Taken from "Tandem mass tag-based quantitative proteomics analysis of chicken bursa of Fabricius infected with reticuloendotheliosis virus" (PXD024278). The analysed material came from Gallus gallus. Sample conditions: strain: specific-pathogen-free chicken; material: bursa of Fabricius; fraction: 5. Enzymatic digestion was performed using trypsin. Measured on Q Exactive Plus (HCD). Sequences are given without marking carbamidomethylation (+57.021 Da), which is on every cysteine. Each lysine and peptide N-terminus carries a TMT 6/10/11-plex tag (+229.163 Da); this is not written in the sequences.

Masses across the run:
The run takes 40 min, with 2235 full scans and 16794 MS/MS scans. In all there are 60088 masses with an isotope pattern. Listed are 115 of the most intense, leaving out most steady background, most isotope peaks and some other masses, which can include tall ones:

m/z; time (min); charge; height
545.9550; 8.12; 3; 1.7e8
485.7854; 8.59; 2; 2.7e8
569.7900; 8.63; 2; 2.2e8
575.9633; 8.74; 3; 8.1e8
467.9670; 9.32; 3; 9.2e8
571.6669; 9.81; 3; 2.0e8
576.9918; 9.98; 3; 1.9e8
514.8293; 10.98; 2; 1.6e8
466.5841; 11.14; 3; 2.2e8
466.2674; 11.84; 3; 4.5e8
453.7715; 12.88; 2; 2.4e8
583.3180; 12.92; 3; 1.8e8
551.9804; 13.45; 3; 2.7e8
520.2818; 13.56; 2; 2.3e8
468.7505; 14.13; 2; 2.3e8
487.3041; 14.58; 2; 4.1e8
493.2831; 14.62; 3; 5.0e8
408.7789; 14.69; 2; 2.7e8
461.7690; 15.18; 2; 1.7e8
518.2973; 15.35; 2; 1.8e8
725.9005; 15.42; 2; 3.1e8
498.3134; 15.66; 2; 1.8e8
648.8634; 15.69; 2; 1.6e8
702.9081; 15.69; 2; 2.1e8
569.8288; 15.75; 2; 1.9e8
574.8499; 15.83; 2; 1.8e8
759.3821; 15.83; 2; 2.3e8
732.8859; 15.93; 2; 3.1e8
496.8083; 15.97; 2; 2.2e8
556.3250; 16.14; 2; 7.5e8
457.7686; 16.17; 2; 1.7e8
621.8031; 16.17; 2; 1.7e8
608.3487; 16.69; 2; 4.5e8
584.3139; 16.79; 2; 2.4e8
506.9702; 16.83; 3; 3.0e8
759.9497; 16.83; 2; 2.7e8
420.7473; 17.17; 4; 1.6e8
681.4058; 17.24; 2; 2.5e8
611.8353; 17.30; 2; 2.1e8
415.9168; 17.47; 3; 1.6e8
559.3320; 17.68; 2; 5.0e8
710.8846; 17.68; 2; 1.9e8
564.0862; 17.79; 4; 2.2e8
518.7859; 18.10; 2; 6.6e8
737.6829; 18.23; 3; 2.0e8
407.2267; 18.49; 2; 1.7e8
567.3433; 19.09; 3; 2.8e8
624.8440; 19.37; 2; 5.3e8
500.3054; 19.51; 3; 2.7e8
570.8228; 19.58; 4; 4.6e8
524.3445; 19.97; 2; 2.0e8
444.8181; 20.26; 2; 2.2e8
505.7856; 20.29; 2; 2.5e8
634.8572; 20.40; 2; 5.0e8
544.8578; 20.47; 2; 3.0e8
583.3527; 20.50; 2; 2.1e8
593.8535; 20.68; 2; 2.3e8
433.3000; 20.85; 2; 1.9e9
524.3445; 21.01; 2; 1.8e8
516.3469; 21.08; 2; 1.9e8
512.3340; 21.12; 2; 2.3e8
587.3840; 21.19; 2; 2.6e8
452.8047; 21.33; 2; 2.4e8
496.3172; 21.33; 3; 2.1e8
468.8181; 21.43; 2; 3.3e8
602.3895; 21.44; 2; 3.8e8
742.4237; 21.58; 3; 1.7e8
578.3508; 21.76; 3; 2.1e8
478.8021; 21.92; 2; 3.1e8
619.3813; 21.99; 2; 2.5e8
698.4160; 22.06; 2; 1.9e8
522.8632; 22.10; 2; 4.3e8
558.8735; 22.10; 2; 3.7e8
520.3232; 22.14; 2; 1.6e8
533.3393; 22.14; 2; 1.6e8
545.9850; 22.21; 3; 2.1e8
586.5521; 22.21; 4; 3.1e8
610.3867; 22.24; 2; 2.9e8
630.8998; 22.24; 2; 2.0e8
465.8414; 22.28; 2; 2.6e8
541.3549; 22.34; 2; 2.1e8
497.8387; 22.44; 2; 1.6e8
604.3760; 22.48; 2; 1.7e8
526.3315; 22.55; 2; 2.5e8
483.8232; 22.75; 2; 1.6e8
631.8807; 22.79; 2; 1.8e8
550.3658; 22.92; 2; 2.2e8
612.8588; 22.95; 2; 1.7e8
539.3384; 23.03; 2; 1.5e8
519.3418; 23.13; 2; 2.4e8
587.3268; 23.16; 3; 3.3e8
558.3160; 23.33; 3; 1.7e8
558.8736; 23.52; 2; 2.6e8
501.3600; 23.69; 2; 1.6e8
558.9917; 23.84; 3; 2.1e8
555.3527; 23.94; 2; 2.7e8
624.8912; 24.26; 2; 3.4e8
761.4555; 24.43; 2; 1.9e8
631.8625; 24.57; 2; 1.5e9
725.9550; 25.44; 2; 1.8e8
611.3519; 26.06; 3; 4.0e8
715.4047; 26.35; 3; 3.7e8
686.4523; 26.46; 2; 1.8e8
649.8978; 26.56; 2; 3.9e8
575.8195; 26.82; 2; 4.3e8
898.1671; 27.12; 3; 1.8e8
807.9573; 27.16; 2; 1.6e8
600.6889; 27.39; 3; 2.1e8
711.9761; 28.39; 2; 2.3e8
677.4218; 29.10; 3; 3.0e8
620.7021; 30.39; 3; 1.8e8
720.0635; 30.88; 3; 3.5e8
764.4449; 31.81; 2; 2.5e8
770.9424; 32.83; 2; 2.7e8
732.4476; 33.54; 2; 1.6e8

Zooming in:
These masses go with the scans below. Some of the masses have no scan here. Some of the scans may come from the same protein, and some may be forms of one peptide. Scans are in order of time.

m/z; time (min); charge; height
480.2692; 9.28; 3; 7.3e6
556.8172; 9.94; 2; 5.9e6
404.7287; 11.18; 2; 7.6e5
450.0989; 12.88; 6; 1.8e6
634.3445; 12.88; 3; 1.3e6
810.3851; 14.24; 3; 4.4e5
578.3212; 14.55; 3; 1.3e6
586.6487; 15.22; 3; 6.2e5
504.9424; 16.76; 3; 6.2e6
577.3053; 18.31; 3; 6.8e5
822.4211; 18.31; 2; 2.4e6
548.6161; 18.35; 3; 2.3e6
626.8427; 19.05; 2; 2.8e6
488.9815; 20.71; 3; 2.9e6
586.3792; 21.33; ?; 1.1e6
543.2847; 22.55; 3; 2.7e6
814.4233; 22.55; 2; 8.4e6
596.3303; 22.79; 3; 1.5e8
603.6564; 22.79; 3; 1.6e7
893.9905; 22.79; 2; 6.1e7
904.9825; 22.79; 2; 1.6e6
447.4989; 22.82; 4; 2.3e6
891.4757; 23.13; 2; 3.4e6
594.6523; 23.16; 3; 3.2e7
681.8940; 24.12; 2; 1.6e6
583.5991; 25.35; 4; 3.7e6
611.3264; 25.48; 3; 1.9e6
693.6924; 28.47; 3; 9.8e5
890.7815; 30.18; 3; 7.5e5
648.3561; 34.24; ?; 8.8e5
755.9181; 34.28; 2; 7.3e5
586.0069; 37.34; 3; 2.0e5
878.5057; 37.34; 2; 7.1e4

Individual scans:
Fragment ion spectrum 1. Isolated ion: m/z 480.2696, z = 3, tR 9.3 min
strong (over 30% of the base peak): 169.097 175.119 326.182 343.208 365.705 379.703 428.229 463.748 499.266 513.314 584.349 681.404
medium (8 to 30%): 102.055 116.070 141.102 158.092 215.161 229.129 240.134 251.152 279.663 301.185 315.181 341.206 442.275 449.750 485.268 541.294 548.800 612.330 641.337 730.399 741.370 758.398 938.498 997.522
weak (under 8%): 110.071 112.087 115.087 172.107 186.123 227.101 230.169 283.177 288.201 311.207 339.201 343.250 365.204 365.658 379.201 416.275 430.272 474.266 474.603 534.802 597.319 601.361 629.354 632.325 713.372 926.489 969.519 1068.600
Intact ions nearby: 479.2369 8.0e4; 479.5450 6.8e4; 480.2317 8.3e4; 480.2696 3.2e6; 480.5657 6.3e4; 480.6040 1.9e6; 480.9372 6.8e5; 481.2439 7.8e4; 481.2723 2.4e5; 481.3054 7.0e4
Proposed peptides:
#1 RDGAEPAAVPAR | firm
Source protein: Smoothelin (SMTN, A0A8V0ZU10)
Peak identities:
102.055 → immonium E
112.087 → immonium R-NH3
141.102 → internal-PA-CO
158.092 → y1-NH3
169.097 → internal-PA
172.107 → y3++
175.119 → y1
227.101 → internal-EP
229.129 → y2-NH3
230.169 → whole tag
240.134 → internal-PAA
251.152 → b2++
279.663 → b3++
315.181 → b4++
326.182 → y3-NH3
339.201 → internal-PAAV
341.206 → y7++
343.208 → y3
379.703 → b5++
428.229 → b6++
442.275 → y4
463.748 → b7++
474.266 → parent-H2O+++
474.603 → parent-H2O+++ isotope
499.266 → b8++
513.314 → y5
541.294 → b3-NH3
548.800 → b9++
584.349 → y6
601.361 → a4
612.330 → b4-NH3
629.354 → b4
681.404 → y7
730.399 → a5
741.370 → b5-NH3
758.398 → b5
926.489 → b7
938.498 → y10
997.522 → b8

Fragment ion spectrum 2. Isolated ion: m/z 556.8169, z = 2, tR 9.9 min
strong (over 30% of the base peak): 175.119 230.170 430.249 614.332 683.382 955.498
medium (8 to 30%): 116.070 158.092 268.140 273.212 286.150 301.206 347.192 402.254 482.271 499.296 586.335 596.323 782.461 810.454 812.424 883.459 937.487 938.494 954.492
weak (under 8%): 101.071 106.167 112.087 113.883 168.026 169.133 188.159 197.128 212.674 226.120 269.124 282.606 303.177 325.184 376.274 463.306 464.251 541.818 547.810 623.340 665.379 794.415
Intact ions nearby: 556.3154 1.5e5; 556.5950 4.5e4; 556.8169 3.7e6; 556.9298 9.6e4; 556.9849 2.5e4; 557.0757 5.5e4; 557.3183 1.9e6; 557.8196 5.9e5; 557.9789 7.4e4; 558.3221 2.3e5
Proposed peptides:
#1 AEPSPVQR | firm
Source protein: Smoothelin (SMTN, A0A8V0ZU10)
Peak identities:
101.071 → immonium Q
112.087 → immonium R-NH3
158.092 → y1-NH3
169.133 → internal-PV-CO
175.119 → y1
197.128 → internal-PV
230.170 → whole tag
273.212 → a1
286.150 → y2-NH3
301.206 → b1
303.177 → y2
325.184 → internal-PVQ
402.254 → a2
430.249 → b2
482.271 → y4-NH3
499.296 → y4
547.810 → parent-H2O++
586.335 → y5
596.323 → b4-H2O
614.332 → b4
683.382 → y6
782.461 → a6
794.415 → y7-H2O
810.454 → b6
812.424 → y7

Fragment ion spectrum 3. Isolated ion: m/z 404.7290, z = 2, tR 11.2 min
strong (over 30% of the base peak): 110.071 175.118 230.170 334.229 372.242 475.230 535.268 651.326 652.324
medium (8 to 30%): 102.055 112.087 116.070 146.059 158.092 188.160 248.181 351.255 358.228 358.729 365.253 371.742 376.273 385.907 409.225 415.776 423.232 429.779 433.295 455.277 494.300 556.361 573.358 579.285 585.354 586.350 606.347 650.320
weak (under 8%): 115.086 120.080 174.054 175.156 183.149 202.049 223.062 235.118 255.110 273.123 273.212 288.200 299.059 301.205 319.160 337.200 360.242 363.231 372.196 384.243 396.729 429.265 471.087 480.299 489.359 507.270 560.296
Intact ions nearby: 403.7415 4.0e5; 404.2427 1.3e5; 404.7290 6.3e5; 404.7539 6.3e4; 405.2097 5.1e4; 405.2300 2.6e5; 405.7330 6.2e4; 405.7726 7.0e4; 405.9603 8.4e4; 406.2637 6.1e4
Proposed peptides: unknown

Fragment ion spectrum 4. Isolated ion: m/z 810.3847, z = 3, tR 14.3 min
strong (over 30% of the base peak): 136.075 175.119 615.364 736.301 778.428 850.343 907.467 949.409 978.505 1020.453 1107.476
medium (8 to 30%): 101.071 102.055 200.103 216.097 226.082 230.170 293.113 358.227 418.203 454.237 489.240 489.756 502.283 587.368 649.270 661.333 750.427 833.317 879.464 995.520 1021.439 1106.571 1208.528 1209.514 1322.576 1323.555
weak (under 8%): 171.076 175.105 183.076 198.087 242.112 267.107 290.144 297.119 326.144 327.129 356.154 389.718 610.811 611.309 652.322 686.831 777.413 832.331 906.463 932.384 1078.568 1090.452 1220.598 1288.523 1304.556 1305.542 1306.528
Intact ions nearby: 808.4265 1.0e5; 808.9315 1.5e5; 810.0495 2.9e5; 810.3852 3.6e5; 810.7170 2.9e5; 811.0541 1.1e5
Proposed peptides:
#1 QSGLYEAQNTSAVNSCAQDR isolated at M+1 | firm
Source protein: Formin binding protein 1 (FNBP1, A0A8V1A961)
Peak identities:
101.071 → immonium Q
102.055 → immonium E
136.075 → immonium Y
175.119 → y1
198.087 → internal-NT-H2O
200.103 → internal-AQ
216.097 → internal-NT
230.170 → whole tag
290.144 → y2
293.113 → internal-YE
358.227 → b1
418.203 → y3
489.240 → y4
502.283 → b3
587.368 → a4
615.364 → b4
649.270 → y5
736.301 → y6
750.427 → a5
778.428 → b5
832.331 → y7-H2O
833.317 → y7-NH3
850.343 → y7
907.467 → b6
932.384 → y8-NH3
949.409 → y8
978.505 → b7
1020.453 → y9
1078.568 → a8
1090.452 → y10-NH3
1106.571 → b8
1107.476 → y10
1208.528 → y11
1220.598 → b9
1304.556 → y12-H2O
1305.542 → y12-NH3
1322.576 → y12

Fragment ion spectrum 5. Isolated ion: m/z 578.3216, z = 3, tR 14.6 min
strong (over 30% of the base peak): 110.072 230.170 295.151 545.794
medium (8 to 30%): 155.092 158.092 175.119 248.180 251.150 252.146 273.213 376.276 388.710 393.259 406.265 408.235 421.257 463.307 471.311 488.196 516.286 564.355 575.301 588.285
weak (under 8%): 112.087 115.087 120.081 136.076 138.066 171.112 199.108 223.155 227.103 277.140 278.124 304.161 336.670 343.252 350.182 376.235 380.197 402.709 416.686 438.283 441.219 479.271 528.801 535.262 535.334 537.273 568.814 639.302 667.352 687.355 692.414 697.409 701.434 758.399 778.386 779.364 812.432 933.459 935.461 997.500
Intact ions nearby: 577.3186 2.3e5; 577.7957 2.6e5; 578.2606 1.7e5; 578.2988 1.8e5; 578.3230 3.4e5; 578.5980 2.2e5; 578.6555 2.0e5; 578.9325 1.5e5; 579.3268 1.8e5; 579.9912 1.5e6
Proposed peptides:
#1 LQPEDTQQTSK | good
Source protein: Vacuolar protein sorting 13 homolog D (VPS13D, A0A8V0ZAE9)
Peak identities:
223.155 → y2-H2O++
230.170 → whole tag
343.252 → b1
376.276 → y1
463.307 → y2
471.311 → b2
564.355 → y3
692.414 → y4
697.409 → b4
812.432 → b5

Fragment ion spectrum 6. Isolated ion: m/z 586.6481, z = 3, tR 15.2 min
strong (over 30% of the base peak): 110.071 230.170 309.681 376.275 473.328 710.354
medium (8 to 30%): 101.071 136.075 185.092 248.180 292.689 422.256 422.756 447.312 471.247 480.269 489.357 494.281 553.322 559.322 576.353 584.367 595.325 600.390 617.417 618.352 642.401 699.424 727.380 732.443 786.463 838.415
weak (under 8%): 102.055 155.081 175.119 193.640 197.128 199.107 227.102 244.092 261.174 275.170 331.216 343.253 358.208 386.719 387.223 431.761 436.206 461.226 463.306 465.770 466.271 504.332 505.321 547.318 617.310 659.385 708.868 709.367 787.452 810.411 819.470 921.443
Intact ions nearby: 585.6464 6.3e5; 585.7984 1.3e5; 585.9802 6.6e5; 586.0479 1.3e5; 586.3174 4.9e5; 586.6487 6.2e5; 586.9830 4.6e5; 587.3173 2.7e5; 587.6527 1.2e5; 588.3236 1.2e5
Proposed peptides:
#1 TYTDQTSDQIK | firm
Source protein: Caspase 10 (CASP10, A0A8V0ZVC6)
Peak identities:
101.071 → immonium Q
136.075 → immonium Y
230.170 → whole tag
331.216 → b1
358.208 → y4-NH3++
376.275 → y1
489.357 → y2
494.281 → b2
595.325 → b3
600.390 → y3-NH3
617.417 → y3
710.354 → b4
732.443 → y4
810.411 → a5
819.470 → y5
838.415 → b5
921.443 → b6-H2O

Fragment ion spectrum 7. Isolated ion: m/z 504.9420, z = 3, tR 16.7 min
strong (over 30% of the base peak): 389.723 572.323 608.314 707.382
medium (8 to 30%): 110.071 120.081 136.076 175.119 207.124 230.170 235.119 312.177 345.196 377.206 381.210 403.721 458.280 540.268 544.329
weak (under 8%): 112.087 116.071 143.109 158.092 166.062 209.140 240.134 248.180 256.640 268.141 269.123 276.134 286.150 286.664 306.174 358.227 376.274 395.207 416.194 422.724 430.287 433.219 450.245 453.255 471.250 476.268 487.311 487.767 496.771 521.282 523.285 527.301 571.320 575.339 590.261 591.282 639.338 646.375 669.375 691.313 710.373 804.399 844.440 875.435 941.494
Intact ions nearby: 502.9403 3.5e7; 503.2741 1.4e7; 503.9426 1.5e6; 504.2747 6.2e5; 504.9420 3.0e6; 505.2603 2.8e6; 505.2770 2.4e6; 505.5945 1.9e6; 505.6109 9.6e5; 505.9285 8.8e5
Proposed peptides:
#1 DLNPHVSAFQR | firm
Source protein: V-type proton ATPase subunit a (a3, Q9I8C8)
Peak identities:
110.071 → immonium H
112.087 → immonium R-NH3
120.081 → immonium F
158.092 → y1-NH3
175.119 → y1
207.124 → internal-PH-CO
230.170 → whole tag
235.119 → internal-PH
276.134 → internal-FQ
286.150 → y2-NH3
345.196 → b1
395.207 → b5-NH3++
403.721 → b5++
422.724 → y7++
430.287 → a2
433.219 → y3-NH3
450.245 → y3
453.255 → b6++
458.280 → b2
471.250 → y8++
487.767 → b7-H2O++
496.771 → b7++
521.282 → y4
523.285 → b8-H2O++
544.329 → a3
572.323 → b3
591.282 → y5-NH3
608.314 → y5
669.375 → b4
707.382 → y6
844.440 → y7
941.494 → y8

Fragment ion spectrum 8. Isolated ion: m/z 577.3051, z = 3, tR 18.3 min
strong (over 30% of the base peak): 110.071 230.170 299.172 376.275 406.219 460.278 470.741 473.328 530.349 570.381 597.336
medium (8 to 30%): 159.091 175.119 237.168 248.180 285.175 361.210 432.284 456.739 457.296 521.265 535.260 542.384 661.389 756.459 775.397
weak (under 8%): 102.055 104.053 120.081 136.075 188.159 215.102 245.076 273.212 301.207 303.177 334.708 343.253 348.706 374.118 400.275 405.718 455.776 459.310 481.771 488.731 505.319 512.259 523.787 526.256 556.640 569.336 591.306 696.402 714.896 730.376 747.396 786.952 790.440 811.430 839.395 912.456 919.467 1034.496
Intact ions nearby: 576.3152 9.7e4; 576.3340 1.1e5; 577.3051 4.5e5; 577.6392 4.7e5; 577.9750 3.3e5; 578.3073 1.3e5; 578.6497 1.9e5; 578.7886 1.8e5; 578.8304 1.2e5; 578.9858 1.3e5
Proposed peptides:
#1 MVHVDEEMGPK | firm
Source protein: Activity dependent neuroprotector homeobox (ADNP, A0A8V0YNF3)
Peak identities:
102.055 → immonium E
104.053 → immonium M
110.071 → immonium H
215.102 → internal-VD
230.170 → whole tag
237.168 → y2++
245.076 → internal-DE
299.172 → b3++
348.706 → b4++
361.210 → b1
374.118 → internal-DEE
376.275 → y1
406.219 → b5++
432.284 → a2
460.278 → b2
470.741 → b6++
473.328 → y2
526.256 → b7-H2O++
530.349 → y3
535.260 → b7++
569.336 → a3
597.336 → b3
661.389 → y4
696.402 → b4
811.430 → b5
919.467 → y6
1034.496 → y7

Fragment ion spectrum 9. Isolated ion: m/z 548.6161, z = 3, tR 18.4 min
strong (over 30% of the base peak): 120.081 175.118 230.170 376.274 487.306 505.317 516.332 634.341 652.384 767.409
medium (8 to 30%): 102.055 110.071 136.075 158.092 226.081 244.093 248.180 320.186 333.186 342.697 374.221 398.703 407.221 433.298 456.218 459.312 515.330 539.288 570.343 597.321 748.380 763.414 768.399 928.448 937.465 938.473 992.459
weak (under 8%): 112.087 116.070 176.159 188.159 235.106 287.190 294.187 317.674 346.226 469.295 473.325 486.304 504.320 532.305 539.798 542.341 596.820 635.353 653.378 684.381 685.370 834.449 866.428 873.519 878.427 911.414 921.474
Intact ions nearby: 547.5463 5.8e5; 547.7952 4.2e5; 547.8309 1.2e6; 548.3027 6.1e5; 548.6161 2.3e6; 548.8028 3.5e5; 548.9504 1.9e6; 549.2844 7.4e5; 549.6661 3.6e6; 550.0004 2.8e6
Proposed peptides:
#1 GSLM(+15.99)NEDFEK | firm
Source protein: Protein kinase C and casein kinase substrate in neurons protein 2 (PACSIN2, O13154)
Peak identities:
102.055 → immonium E
120.081 → immonium F
226.081 → internal-NE-H2O
230.170 → whole tag
244.093 → internal-NE
287.190 → b1
346.226 → a2
374.221 → b2
376.274 → y1
459.312 → a3
469.295 → b3-H2O
487.306 → b3
505.317 → y2
570.343 → b4-CH4SO
634.341 → b4
635.353 → y3-NH3
652.384 → y3
684.381 → b5-CH4SO
748.380 → b5
767.409 → y4
928.448 → b7-CH4SO
992.459 → b7

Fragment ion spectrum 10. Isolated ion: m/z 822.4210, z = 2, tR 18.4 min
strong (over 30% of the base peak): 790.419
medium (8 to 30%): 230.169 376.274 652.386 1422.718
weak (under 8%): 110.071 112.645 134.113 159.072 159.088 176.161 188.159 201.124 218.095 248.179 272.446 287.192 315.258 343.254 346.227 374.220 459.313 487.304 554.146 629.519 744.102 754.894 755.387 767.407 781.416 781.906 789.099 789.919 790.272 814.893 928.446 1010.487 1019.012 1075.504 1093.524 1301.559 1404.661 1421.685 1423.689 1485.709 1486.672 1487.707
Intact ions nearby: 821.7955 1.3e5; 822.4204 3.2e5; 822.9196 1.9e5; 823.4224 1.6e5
Same neutral mass as scan 9, at another charge and at about the same time. Shared peaks include scan 9's b1, b2, b3, y1, y3 and y4.
Proposed peptides:
#1 GSLM(+15.99)NEDFEK | firm
Source protein: Protein kinase C and casein kinase substrate in neurons protein 2 (PACSIN2, O13154)
Peak identities:
230.169 → whole tag
287.192 → b1
346.227 → a2
374.220 → b2
376.274 → y1
459.313 → a3
487.304 → b3
652.386 → y3
767.407 → y4
790.419 → parent-CH4SO++
928.446 → b7-CH4SO
1010.487 → y6
1093.524 → y7-CH4SO

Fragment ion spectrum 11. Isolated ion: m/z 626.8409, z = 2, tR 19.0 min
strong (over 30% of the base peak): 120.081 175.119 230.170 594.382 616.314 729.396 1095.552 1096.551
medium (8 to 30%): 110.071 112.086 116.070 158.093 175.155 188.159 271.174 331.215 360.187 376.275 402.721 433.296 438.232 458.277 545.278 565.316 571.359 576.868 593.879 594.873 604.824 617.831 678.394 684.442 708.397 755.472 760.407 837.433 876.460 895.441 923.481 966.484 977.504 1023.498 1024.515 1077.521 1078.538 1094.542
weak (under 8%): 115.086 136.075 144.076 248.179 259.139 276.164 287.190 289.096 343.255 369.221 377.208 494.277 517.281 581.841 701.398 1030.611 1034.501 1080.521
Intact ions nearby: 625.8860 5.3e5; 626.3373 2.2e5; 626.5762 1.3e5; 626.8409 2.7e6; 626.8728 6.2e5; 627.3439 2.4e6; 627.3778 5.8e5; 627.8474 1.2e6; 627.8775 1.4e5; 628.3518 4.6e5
Proposed peptides:
#1 GEEALFTTR | firm
Source protein: Translocation protein SEC62 (SEC62, Q5F3A1)
Peak identities:
112.086 → immonium R-NH3
120.081 → immonium F
158.093 → y1-NH3
175.119 → y1
230.170 → whole tag
259.139 → y2-NH3
276.164 → y2
287.190 → b1
360.187 → y3-NH3
377.208 → y3
517.281 → a3
545.278 → b3
616.314 → b4
617.831 → parent-H2O++
701.398 → a5
708.397 → y6
729.396 → b5
837.433 → y7
876.460 → b6
966.484 → y8
977.504 → b7
1078.538 → b8

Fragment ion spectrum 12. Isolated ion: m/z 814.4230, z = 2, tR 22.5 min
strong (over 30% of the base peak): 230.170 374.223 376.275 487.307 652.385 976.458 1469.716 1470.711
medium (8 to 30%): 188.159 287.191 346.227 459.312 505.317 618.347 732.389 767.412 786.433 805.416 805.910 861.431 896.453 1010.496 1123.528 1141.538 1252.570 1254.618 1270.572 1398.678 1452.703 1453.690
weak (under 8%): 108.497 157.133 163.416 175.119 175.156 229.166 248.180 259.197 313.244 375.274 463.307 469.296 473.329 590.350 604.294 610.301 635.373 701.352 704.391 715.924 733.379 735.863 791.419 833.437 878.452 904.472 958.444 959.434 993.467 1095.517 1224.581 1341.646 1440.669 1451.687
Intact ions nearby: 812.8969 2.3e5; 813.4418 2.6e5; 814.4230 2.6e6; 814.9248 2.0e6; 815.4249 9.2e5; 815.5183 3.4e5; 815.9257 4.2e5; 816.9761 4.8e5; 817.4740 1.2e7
Compared with scan 9, this peptide measures about 16.00 Da lighter. The peaks in common include scan 9's b1, b2, b3, y1, y2, y3 and y4. Shifted by that mass: that scan's b4 to 618.347, b5 to 732.389, b7 to 976.458.
Proposed peptides:
#1 GSLMNEDFEK | firm
Source protein: Protein kinase C and casein kinase substrate in neurons protein 2 (PACSIN2, O13154)
Peak identities:
230.170 → whole tag
259.197 → a1
287.191 → b1
346.227 → a2
374.223 → b2
376.275 → y1
459.312 → a3
469.296 → b3-H2O
487.307 → b3
505.317 → y2
590.350 → a4
618.347 → b4
652.385 → y3
704.391 → a5
732.389 → b5
767.412 → y4
805.416 → parent-H2O++
805.910 → parent-NH3++
833.437 → a6
861.431 → b6
896.453 → y5
958.444 → b7-H2O
959.434 → b7-NH3
976.458 → b7
993.467 → y6-NH3
1010.496 → y6
1123.528 → b8
1141.538 → y7
1224.581 → a9
1252.570 → b9
1254.618 → y8
1341.646 → y9

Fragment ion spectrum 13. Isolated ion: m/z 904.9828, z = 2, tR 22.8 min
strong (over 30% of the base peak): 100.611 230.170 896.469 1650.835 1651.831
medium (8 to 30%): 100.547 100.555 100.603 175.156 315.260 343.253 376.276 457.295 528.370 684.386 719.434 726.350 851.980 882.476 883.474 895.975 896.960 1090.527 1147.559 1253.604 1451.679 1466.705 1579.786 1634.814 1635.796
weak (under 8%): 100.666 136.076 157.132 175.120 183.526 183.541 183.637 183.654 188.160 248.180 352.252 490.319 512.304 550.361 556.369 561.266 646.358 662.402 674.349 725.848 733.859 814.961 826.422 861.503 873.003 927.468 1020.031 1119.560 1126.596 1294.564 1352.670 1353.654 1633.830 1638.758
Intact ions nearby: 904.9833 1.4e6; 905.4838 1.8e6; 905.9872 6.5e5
Proposed peptides:
#1 INVYYNEATGGK and a sodium ion in place of a proton (+21.982 Da), position not fixed by the fragments | good
Source protein: a variant or close relative of Tubulin beta-7 chain (P09244)
Peak identities:
136.076 → immonium Y
230.170 → whole tag
315.260 → a1
343.253 → b1
376.276 → y1
457.295 → b2
490.319 → y3
528.370 → a3
556.369 → b3
662.402 → y5
719.434 → b4
733.859 → y11++
895.975 → parent-H2O++
896.469 → parent-NH3++
927.468 → y7
1090.527 → y8
1119.560 → a7
1147.559 → b7
1253.604 → y9
1352.670 → y10
1466.705 → y11

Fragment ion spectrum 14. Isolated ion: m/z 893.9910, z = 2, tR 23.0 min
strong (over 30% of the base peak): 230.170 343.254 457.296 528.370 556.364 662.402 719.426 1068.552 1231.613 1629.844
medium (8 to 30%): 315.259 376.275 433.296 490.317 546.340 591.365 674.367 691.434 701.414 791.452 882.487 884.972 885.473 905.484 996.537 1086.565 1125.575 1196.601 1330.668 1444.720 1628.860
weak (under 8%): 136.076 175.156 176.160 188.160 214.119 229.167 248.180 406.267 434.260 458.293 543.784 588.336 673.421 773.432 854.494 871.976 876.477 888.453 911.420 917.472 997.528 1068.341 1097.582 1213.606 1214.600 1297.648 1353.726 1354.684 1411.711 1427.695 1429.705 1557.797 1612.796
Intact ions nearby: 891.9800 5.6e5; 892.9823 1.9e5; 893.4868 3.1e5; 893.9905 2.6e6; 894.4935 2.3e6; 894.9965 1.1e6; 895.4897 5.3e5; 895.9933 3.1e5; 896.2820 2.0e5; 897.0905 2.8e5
Relative to scan 13, this peptide measures about 21.98 Da lighter. Recurring here: scan 13's b1, b2, b3, b4, y1, y3 and y5. Shifted by that mass: scan 13's b7 to 1125.575, y7 to 905.484, y8 to 1068.552, y9 to 1231.613, y10 to 1330.668.
Proposed peptides:
#1 INVYYNEATGGK | firm
Source protein: a variant or close relative of Tubulin beta-7 chain (P09244)
Peak identities:
136.076 → immonium Y
214.119 → internal-NV
230.170 → whole tag
315.259 → a1
343.254 → b1
376.275 → y1
433.296 → y2
457.296 → b2
490.317 → y3
528.370 → a3
556.364 → b3
591.365 → y4
662.402 → y5
691.434 → a4
701.414 → b4-H2O
719.426 → b4
773.432 → y6-H2O
791.452 → y6
854.494 → a5
882.487 → b5
884.972 → parent-H2O++
885.473 → parent-NH3++
888.453 → y7-NH3
905.484 → y7
996.537 → b6
1068.552 → y8
1097.582 → a7
1125.575 → b7
1196.601 → b8
1213.606 → y9-H2O
1214.600 → y9-NH3
1231.613 → y9
1297.648 → b9
1330.668 → y10
1354.684 → b10
1411.711 → b11
1427.695 → y11-NH3
1444.720 → y11

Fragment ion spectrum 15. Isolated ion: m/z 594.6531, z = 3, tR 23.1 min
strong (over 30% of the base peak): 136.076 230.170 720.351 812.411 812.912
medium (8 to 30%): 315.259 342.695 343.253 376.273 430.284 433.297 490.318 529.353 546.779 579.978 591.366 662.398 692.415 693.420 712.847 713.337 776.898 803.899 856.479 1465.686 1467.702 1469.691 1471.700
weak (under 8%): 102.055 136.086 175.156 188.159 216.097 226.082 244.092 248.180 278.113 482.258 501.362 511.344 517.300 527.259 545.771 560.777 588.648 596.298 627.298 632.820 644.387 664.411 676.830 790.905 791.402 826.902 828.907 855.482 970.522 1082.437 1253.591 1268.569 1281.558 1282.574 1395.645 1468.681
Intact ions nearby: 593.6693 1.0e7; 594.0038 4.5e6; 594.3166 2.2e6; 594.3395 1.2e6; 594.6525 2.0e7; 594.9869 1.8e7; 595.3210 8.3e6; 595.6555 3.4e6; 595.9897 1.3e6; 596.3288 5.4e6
Proposed peptides:
#1 ISVYYNEATGGK with a sodium ion in place of a proton (+21.982 Da) (unlocalised) | good
Source protein: Tubulin beta-7 chain (P09244)
Peak identities:
136.076 → immonium Y
216.097 → internal-TGG
230.170 → whole tag
315.259 → a1
343.253 → b1
376.273 → y1
430.284 → b2
433.297 → y2
490.318 → y3
501.362 → a3
511.344 → b3-H2O
529.353 → b3
545.771 → y8++
588.648 → parent-H2O+++
591.366 → y4
627.298 → y9++
644.387 → y5-H2O
662.398 → y5
676.830 → y10++
692.415 → b4
720.351 → y11++
855.482 → b5
1253.591 → y9

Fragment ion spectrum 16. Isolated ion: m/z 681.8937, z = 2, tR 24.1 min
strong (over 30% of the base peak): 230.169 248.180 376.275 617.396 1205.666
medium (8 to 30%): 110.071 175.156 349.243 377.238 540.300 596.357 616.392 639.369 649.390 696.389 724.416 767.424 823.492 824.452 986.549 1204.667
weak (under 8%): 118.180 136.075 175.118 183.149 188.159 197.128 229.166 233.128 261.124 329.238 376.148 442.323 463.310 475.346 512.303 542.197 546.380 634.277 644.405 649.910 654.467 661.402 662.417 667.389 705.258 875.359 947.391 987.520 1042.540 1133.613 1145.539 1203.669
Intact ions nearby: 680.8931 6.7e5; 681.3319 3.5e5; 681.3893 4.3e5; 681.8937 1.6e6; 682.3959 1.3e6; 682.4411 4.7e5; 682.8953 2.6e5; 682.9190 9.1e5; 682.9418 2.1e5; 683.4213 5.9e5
Proposed peptides:
#1 FYVGAGYK | firm
Source protein: V-type proton ATPase subunit a (a3, Q9I8C8)
Peak identities:
136.075 → immonium Y
230.169 → whole tag
349.243 → a1
376.275 → y1
377.238 → b1
512.303 → a2
540.300 → b2
596.357 → y3
639.369 → b3
667.389 → y4
696.389 → b4
724.416 → y5
767.424 → b5
823.492 → y6
824.452 → b6
986.549 → y7
987.520 → b7

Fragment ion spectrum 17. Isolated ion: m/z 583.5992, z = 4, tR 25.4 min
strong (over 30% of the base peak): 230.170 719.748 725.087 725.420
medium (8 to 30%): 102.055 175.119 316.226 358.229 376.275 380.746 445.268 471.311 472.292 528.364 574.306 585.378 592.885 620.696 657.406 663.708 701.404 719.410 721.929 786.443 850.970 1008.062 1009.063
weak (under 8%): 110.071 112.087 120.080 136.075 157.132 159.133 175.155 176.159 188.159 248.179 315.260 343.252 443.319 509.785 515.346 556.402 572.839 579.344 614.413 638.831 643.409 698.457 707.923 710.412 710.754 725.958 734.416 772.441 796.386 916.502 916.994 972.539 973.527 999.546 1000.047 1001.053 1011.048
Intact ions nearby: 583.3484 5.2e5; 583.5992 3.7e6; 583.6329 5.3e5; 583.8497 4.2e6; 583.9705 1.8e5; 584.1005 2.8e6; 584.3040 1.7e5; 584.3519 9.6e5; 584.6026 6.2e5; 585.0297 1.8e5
Proposed peptides:
#1 LEILKEEEEEVKR | firm
Source protein: SH3 domain binding protein 1 (SH3BP1, A0A8V0YMG6)
Peak identities:
102.055 → immonium E
112.087 → immonium R-NH3
175.119 → y1
230.170 → whole tag
315.260 → a1
316.226 → y3++
343.252 → b1
380.746 → y4++
445.268 → y5++
472.292 → b2
509.785 → y6++
515.346 → y2-NH3
528.364 → b5++
574.306 → y7++
579.344 → parent-NH3++++
585.378 → b3
592.885 → b6++
614.413 → y3-NH3
620.696 → y11+++
638.831 → y8++
657.406 → b7++
663.708 → y12+++
698.457 → b4
719.748 → b12+++
721.929 → b8++
786.443 → b9++
850.970 → b10++

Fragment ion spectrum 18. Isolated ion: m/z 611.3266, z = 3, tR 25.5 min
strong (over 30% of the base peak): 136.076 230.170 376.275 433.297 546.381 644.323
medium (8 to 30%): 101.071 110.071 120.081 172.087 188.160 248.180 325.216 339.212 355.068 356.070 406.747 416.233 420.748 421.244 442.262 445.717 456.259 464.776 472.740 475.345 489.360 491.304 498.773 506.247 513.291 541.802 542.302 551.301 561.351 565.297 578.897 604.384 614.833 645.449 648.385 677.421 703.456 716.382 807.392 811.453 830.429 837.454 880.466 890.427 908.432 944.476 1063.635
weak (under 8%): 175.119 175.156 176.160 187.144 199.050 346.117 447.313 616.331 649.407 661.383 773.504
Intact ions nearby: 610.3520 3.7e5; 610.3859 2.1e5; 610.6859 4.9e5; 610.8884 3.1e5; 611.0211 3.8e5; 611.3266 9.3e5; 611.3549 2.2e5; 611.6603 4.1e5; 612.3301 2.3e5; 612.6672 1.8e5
Proposed peptides:
#1 ADPMYTLYSQGK | firm
Source protein: Glucosidase alpha, neutral C (GANC, A0A8V0Z9N2)
Peak identities:
101.071 → immonium Q
136.076 → immonium Y
230.170 → whole tag
376.275 → y1
416.233 → b2
433.297 → y2
513.291 → b3
561.351 → y3
616.331 → a4
644.323 → b4
648.385 → y4
807.392 → b5
811.453 → y5
890.427 → b6-H2O
908.432 → b6

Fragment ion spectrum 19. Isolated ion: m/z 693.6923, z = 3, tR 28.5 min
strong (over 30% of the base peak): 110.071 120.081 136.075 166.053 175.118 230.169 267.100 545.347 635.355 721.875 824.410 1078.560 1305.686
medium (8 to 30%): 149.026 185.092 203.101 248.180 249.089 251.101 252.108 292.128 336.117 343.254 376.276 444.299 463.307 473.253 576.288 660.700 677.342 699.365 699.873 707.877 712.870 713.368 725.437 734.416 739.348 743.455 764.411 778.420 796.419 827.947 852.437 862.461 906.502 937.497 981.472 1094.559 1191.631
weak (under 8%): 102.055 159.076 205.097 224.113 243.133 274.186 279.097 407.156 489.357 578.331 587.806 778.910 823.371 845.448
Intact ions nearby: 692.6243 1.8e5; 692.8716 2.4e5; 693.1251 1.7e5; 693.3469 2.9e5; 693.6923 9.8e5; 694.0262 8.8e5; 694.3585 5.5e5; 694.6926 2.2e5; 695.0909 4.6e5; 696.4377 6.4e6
Proposed peptides:
#1 LTTPTYGDLNHLVSATM(+15.99) | firm
Source protein: Tubulin beta-7 chain (P09244)
Peak identities:
102.055 → y1-CH4SO
110.071 → immonium H
136.075 → immonium Y
159.076 → internal-SA
166.053 → y1
203.101 → y2-CH4SO
224.113 → internal-NH-CO
230.169 → whole tag
249.089 → y2-H2O
252.108 → internal-NH
267.100 → y2
336.117 → internal-YGD
343.254 → b1
407.156 → y4-H2O
444.299 → b2
545.347 → b3
712.870 → b11-H2O++
713.368 → b11-NH3++
721.875 → b11++
725.437 → b5-H2O
743.455 → b5
778.420 → b12++
827.947 → b13++
862.461 → b14-H2O++
906.502 → b6
1078.560 → b8
1191.631 → b9
1305.686 → b10

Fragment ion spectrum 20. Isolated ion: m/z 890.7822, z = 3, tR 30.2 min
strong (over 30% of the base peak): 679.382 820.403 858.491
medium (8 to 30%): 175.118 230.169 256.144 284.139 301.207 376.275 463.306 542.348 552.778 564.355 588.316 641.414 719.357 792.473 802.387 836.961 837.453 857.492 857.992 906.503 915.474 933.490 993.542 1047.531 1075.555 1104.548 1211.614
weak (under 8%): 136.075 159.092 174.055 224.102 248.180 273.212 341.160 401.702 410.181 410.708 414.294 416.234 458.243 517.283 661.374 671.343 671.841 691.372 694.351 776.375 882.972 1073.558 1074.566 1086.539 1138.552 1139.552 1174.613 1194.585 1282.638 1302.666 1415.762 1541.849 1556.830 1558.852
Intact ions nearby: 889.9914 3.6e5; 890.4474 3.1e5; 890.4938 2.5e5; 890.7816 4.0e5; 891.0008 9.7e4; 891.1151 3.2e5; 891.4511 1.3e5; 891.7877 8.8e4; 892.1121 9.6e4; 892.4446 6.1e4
Proposed peptides: no peptide assigned

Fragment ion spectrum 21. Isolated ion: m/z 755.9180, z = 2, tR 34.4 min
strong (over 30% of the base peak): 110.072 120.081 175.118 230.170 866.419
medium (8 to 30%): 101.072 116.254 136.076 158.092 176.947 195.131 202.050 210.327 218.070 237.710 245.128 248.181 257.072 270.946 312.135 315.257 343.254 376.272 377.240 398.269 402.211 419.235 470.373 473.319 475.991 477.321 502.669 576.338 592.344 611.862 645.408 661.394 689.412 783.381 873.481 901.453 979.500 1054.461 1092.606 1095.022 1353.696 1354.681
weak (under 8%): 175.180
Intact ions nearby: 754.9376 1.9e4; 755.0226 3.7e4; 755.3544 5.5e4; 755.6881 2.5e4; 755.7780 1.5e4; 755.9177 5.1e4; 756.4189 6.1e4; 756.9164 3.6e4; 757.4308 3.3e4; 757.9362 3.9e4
Proposed peptides:
#1 FLCTDLIPFR | firm
Source protein: Caspase 10 (CASP10, A0A8V0ZVC6)
Peak identities:
120.081 → immonium F
158.092 → y1-NH3
175.118 → y1
230.170 → whole tag
377.240 → b1
402.211 → y3-NH3
419.235 → y3
645.408 → y5
866.419 → b5
979.500 → b6
1092.606 → b7

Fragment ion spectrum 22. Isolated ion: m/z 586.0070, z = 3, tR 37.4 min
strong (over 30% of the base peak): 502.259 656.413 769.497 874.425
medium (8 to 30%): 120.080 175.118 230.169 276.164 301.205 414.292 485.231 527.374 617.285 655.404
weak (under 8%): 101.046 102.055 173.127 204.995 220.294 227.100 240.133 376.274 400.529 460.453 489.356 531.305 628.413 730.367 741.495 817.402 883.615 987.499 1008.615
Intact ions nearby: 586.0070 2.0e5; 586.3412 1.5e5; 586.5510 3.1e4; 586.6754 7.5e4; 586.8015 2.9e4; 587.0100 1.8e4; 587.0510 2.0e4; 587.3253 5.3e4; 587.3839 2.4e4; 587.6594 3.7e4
Proposed peptides:
#1 ALIEILGSLDPETR | firm
Source protein: Hydroxyacylglutathione hydrolase, mitochondrial (HAGH, Q5ZI23)
Peak identities:
102.055 → immonium E
175.118 → y1
227.100 → internal-PE
230.169 → whole tag
276.164 → y2
301.205 → b1
414.292 → b2
485.231 → y4-NH3
502.259 → y4
527.374 → b3
617.285 → y5
656.413 → b4
730.367 → y6
769.497 → b5
817.402 → y7
874.425 → y8
987.499 → y9
1008.615 → b8-H2O

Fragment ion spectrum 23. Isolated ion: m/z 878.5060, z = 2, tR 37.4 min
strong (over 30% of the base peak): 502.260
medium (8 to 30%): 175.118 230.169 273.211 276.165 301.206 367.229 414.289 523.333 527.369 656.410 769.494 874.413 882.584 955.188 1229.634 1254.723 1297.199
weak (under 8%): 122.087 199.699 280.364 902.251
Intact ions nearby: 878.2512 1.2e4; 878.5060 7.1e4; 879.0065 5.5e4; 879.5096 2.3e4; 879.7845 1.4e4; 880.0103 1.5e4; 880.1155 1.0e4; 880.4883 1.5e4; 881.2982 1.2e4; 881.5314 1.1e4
Same neutral mass as scan 22, in a different charge state and at about the same time. Shared peaks include scan 22's b2, b3, b4, b5, y1, y2, y4 and y8.
Proposed peptides:
#1 ALIEILGSLDPETR | firm
Source protein: Hydroxyacylglutathione hydrolase, mitochondrial (HAGH, Q5ZI23)
Peak identities:
175.118 → y1
230.169 → whole tag
273.211 → a1
276.165 → y2
301.206 → b1
414.289 → b2
502.260 → y4
527.369 → b3
656.410 → b4
769.494 → b5
874.413 → y8
882.584 → b6
1229.634 → y11
1254.723 → b10

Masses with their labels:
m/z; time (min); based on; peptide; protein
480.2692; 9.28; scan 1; RDGAEPAAVPAR; SMTN
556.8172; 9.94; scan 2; AEPSPVQR; SMTN
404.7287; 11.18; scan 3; unknown; -
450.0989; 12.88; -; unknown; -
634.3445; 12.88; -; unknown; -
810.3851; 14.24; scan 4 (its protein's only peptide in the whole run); QSGLYEAQNTSAVNSCAQDR isolated at M+1; FNBP1 (rests on one peptide)
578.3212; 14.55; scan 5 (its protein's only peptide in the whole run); LQPEDTQQTSK; VPS13D (rests on one peptide)
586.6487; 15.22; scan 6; TYTDQTSDQIK; CASP10
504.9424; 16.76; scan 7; DLNPHVSAFQR; V-type proton ATPase subunit a (Q9I8C8)
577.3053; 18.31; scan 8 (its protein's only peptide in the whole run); MVHVDEEMGPK; ADNP (rests on one peptide)
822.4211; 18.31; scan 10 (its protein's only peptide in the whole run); GSLM(+15.99)NEDFEK; PACSIN2 (rests on one peptide)
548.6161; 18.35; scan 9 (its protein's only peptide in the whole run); GSLM(+15.99)NEDFEK; PACSIN2 (rests on one peptide)
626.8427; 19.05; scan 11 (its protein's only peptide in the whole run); GEEALFTTR; SEC62 (rests on one peptide)
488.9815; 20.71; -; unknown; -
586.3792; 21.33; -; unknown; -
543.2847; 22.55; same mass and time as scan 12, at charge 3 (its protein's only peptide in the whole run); GSLMNEDFEK; PACSIN2 (rests on one peptide)
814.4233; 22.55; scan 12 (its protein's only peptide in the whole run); GSLMNEDFEK; PACSIN2 (rests on one peptide)
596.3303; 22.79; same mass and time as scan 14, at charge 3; INVYYNEATGGK; a variant or close relative of Tubulin beta-7 chain (P09244)
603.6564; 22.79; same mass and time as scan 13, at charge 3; INVYYNEATGGK + a sodium ion in place of a proton (+21.982 Da) (site open); a variant or close relative of Tubulin beta-7 chain (P09244)
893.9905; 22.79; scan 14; INVYYNEATGGK; a variant or close relative of Tubulin beta-7 chain (P09244)
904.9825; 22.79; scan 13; INVYYNEATGGK with a sodium ion in place of a proton (+21.982 Da) (unlocalised); a variant or close relative of Tubulin beta-7 chain (P09244)
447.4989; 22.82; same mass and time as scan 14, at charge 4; INVYYNEATGGK; a variant or close relative of Tubulin beta-7 chain (P09244)
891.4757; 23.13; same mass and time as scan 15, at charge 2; ISVYYNEATGGK + a sodium ion in place of a proton (+21.982 Da) (site open); Tubulin beta-7 chain (P09244)
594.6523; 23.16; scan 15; ISVYYNEATGGK with a sodium ion in place of a proton (+21.982 Da) (unlocalised); Tubulin beta-7 chain (P09244)
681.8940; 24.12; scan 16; FYVGAGYK; V-type proton ATPase subunit a (Q9I8C8)
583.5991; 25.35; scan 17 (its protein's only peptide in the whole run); LEILKEEEEEVKR; SH3BP1 (rests on one peptide)
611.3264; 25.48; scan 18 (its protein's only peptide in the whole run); ADPMYTLYSQGK; GANC (rests on one peptide)
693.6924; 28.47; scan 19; LTTPTYGDLNHLVSATM(+15.99); Tubulin beta-7 chain (P09244)
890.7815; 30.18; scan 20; unknown; -
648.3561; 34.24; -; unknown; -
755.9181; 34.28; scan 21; FLCTDLIPFR; CASP10
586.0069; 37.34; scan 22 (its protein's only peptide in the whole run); ALIEILGSLDPETR; HAGH (rests on one peptide)
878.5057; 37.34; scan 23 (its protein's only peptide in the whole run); ALIEILGSLDPETR; HAGH (rests on one peptide)

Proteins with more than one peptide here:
- Scans 1 and 2: 2 peptides of Smoothelin (SMTN, A0A8V0ZU10). These scans cover residues 141-152 and 404-411 of its 946 residues.
- Scans 6 and 21: 2 peptides of Caspase 10 (CASP10, A0A8V0ZVC6). These scans cover residues 30-39 and 331-341 of its 537 residues.
- Scans 7 and 16: 2 peptides of V-type proton ATPase subunit a (a3, Q9I8C8). These scans cover residues 39-49 and 818-825 of its 837 residues.
- Scans 13, 14, 15 and 19: 3 peptides of Tubulin beta-7 chain (P09244) or of its close relatives.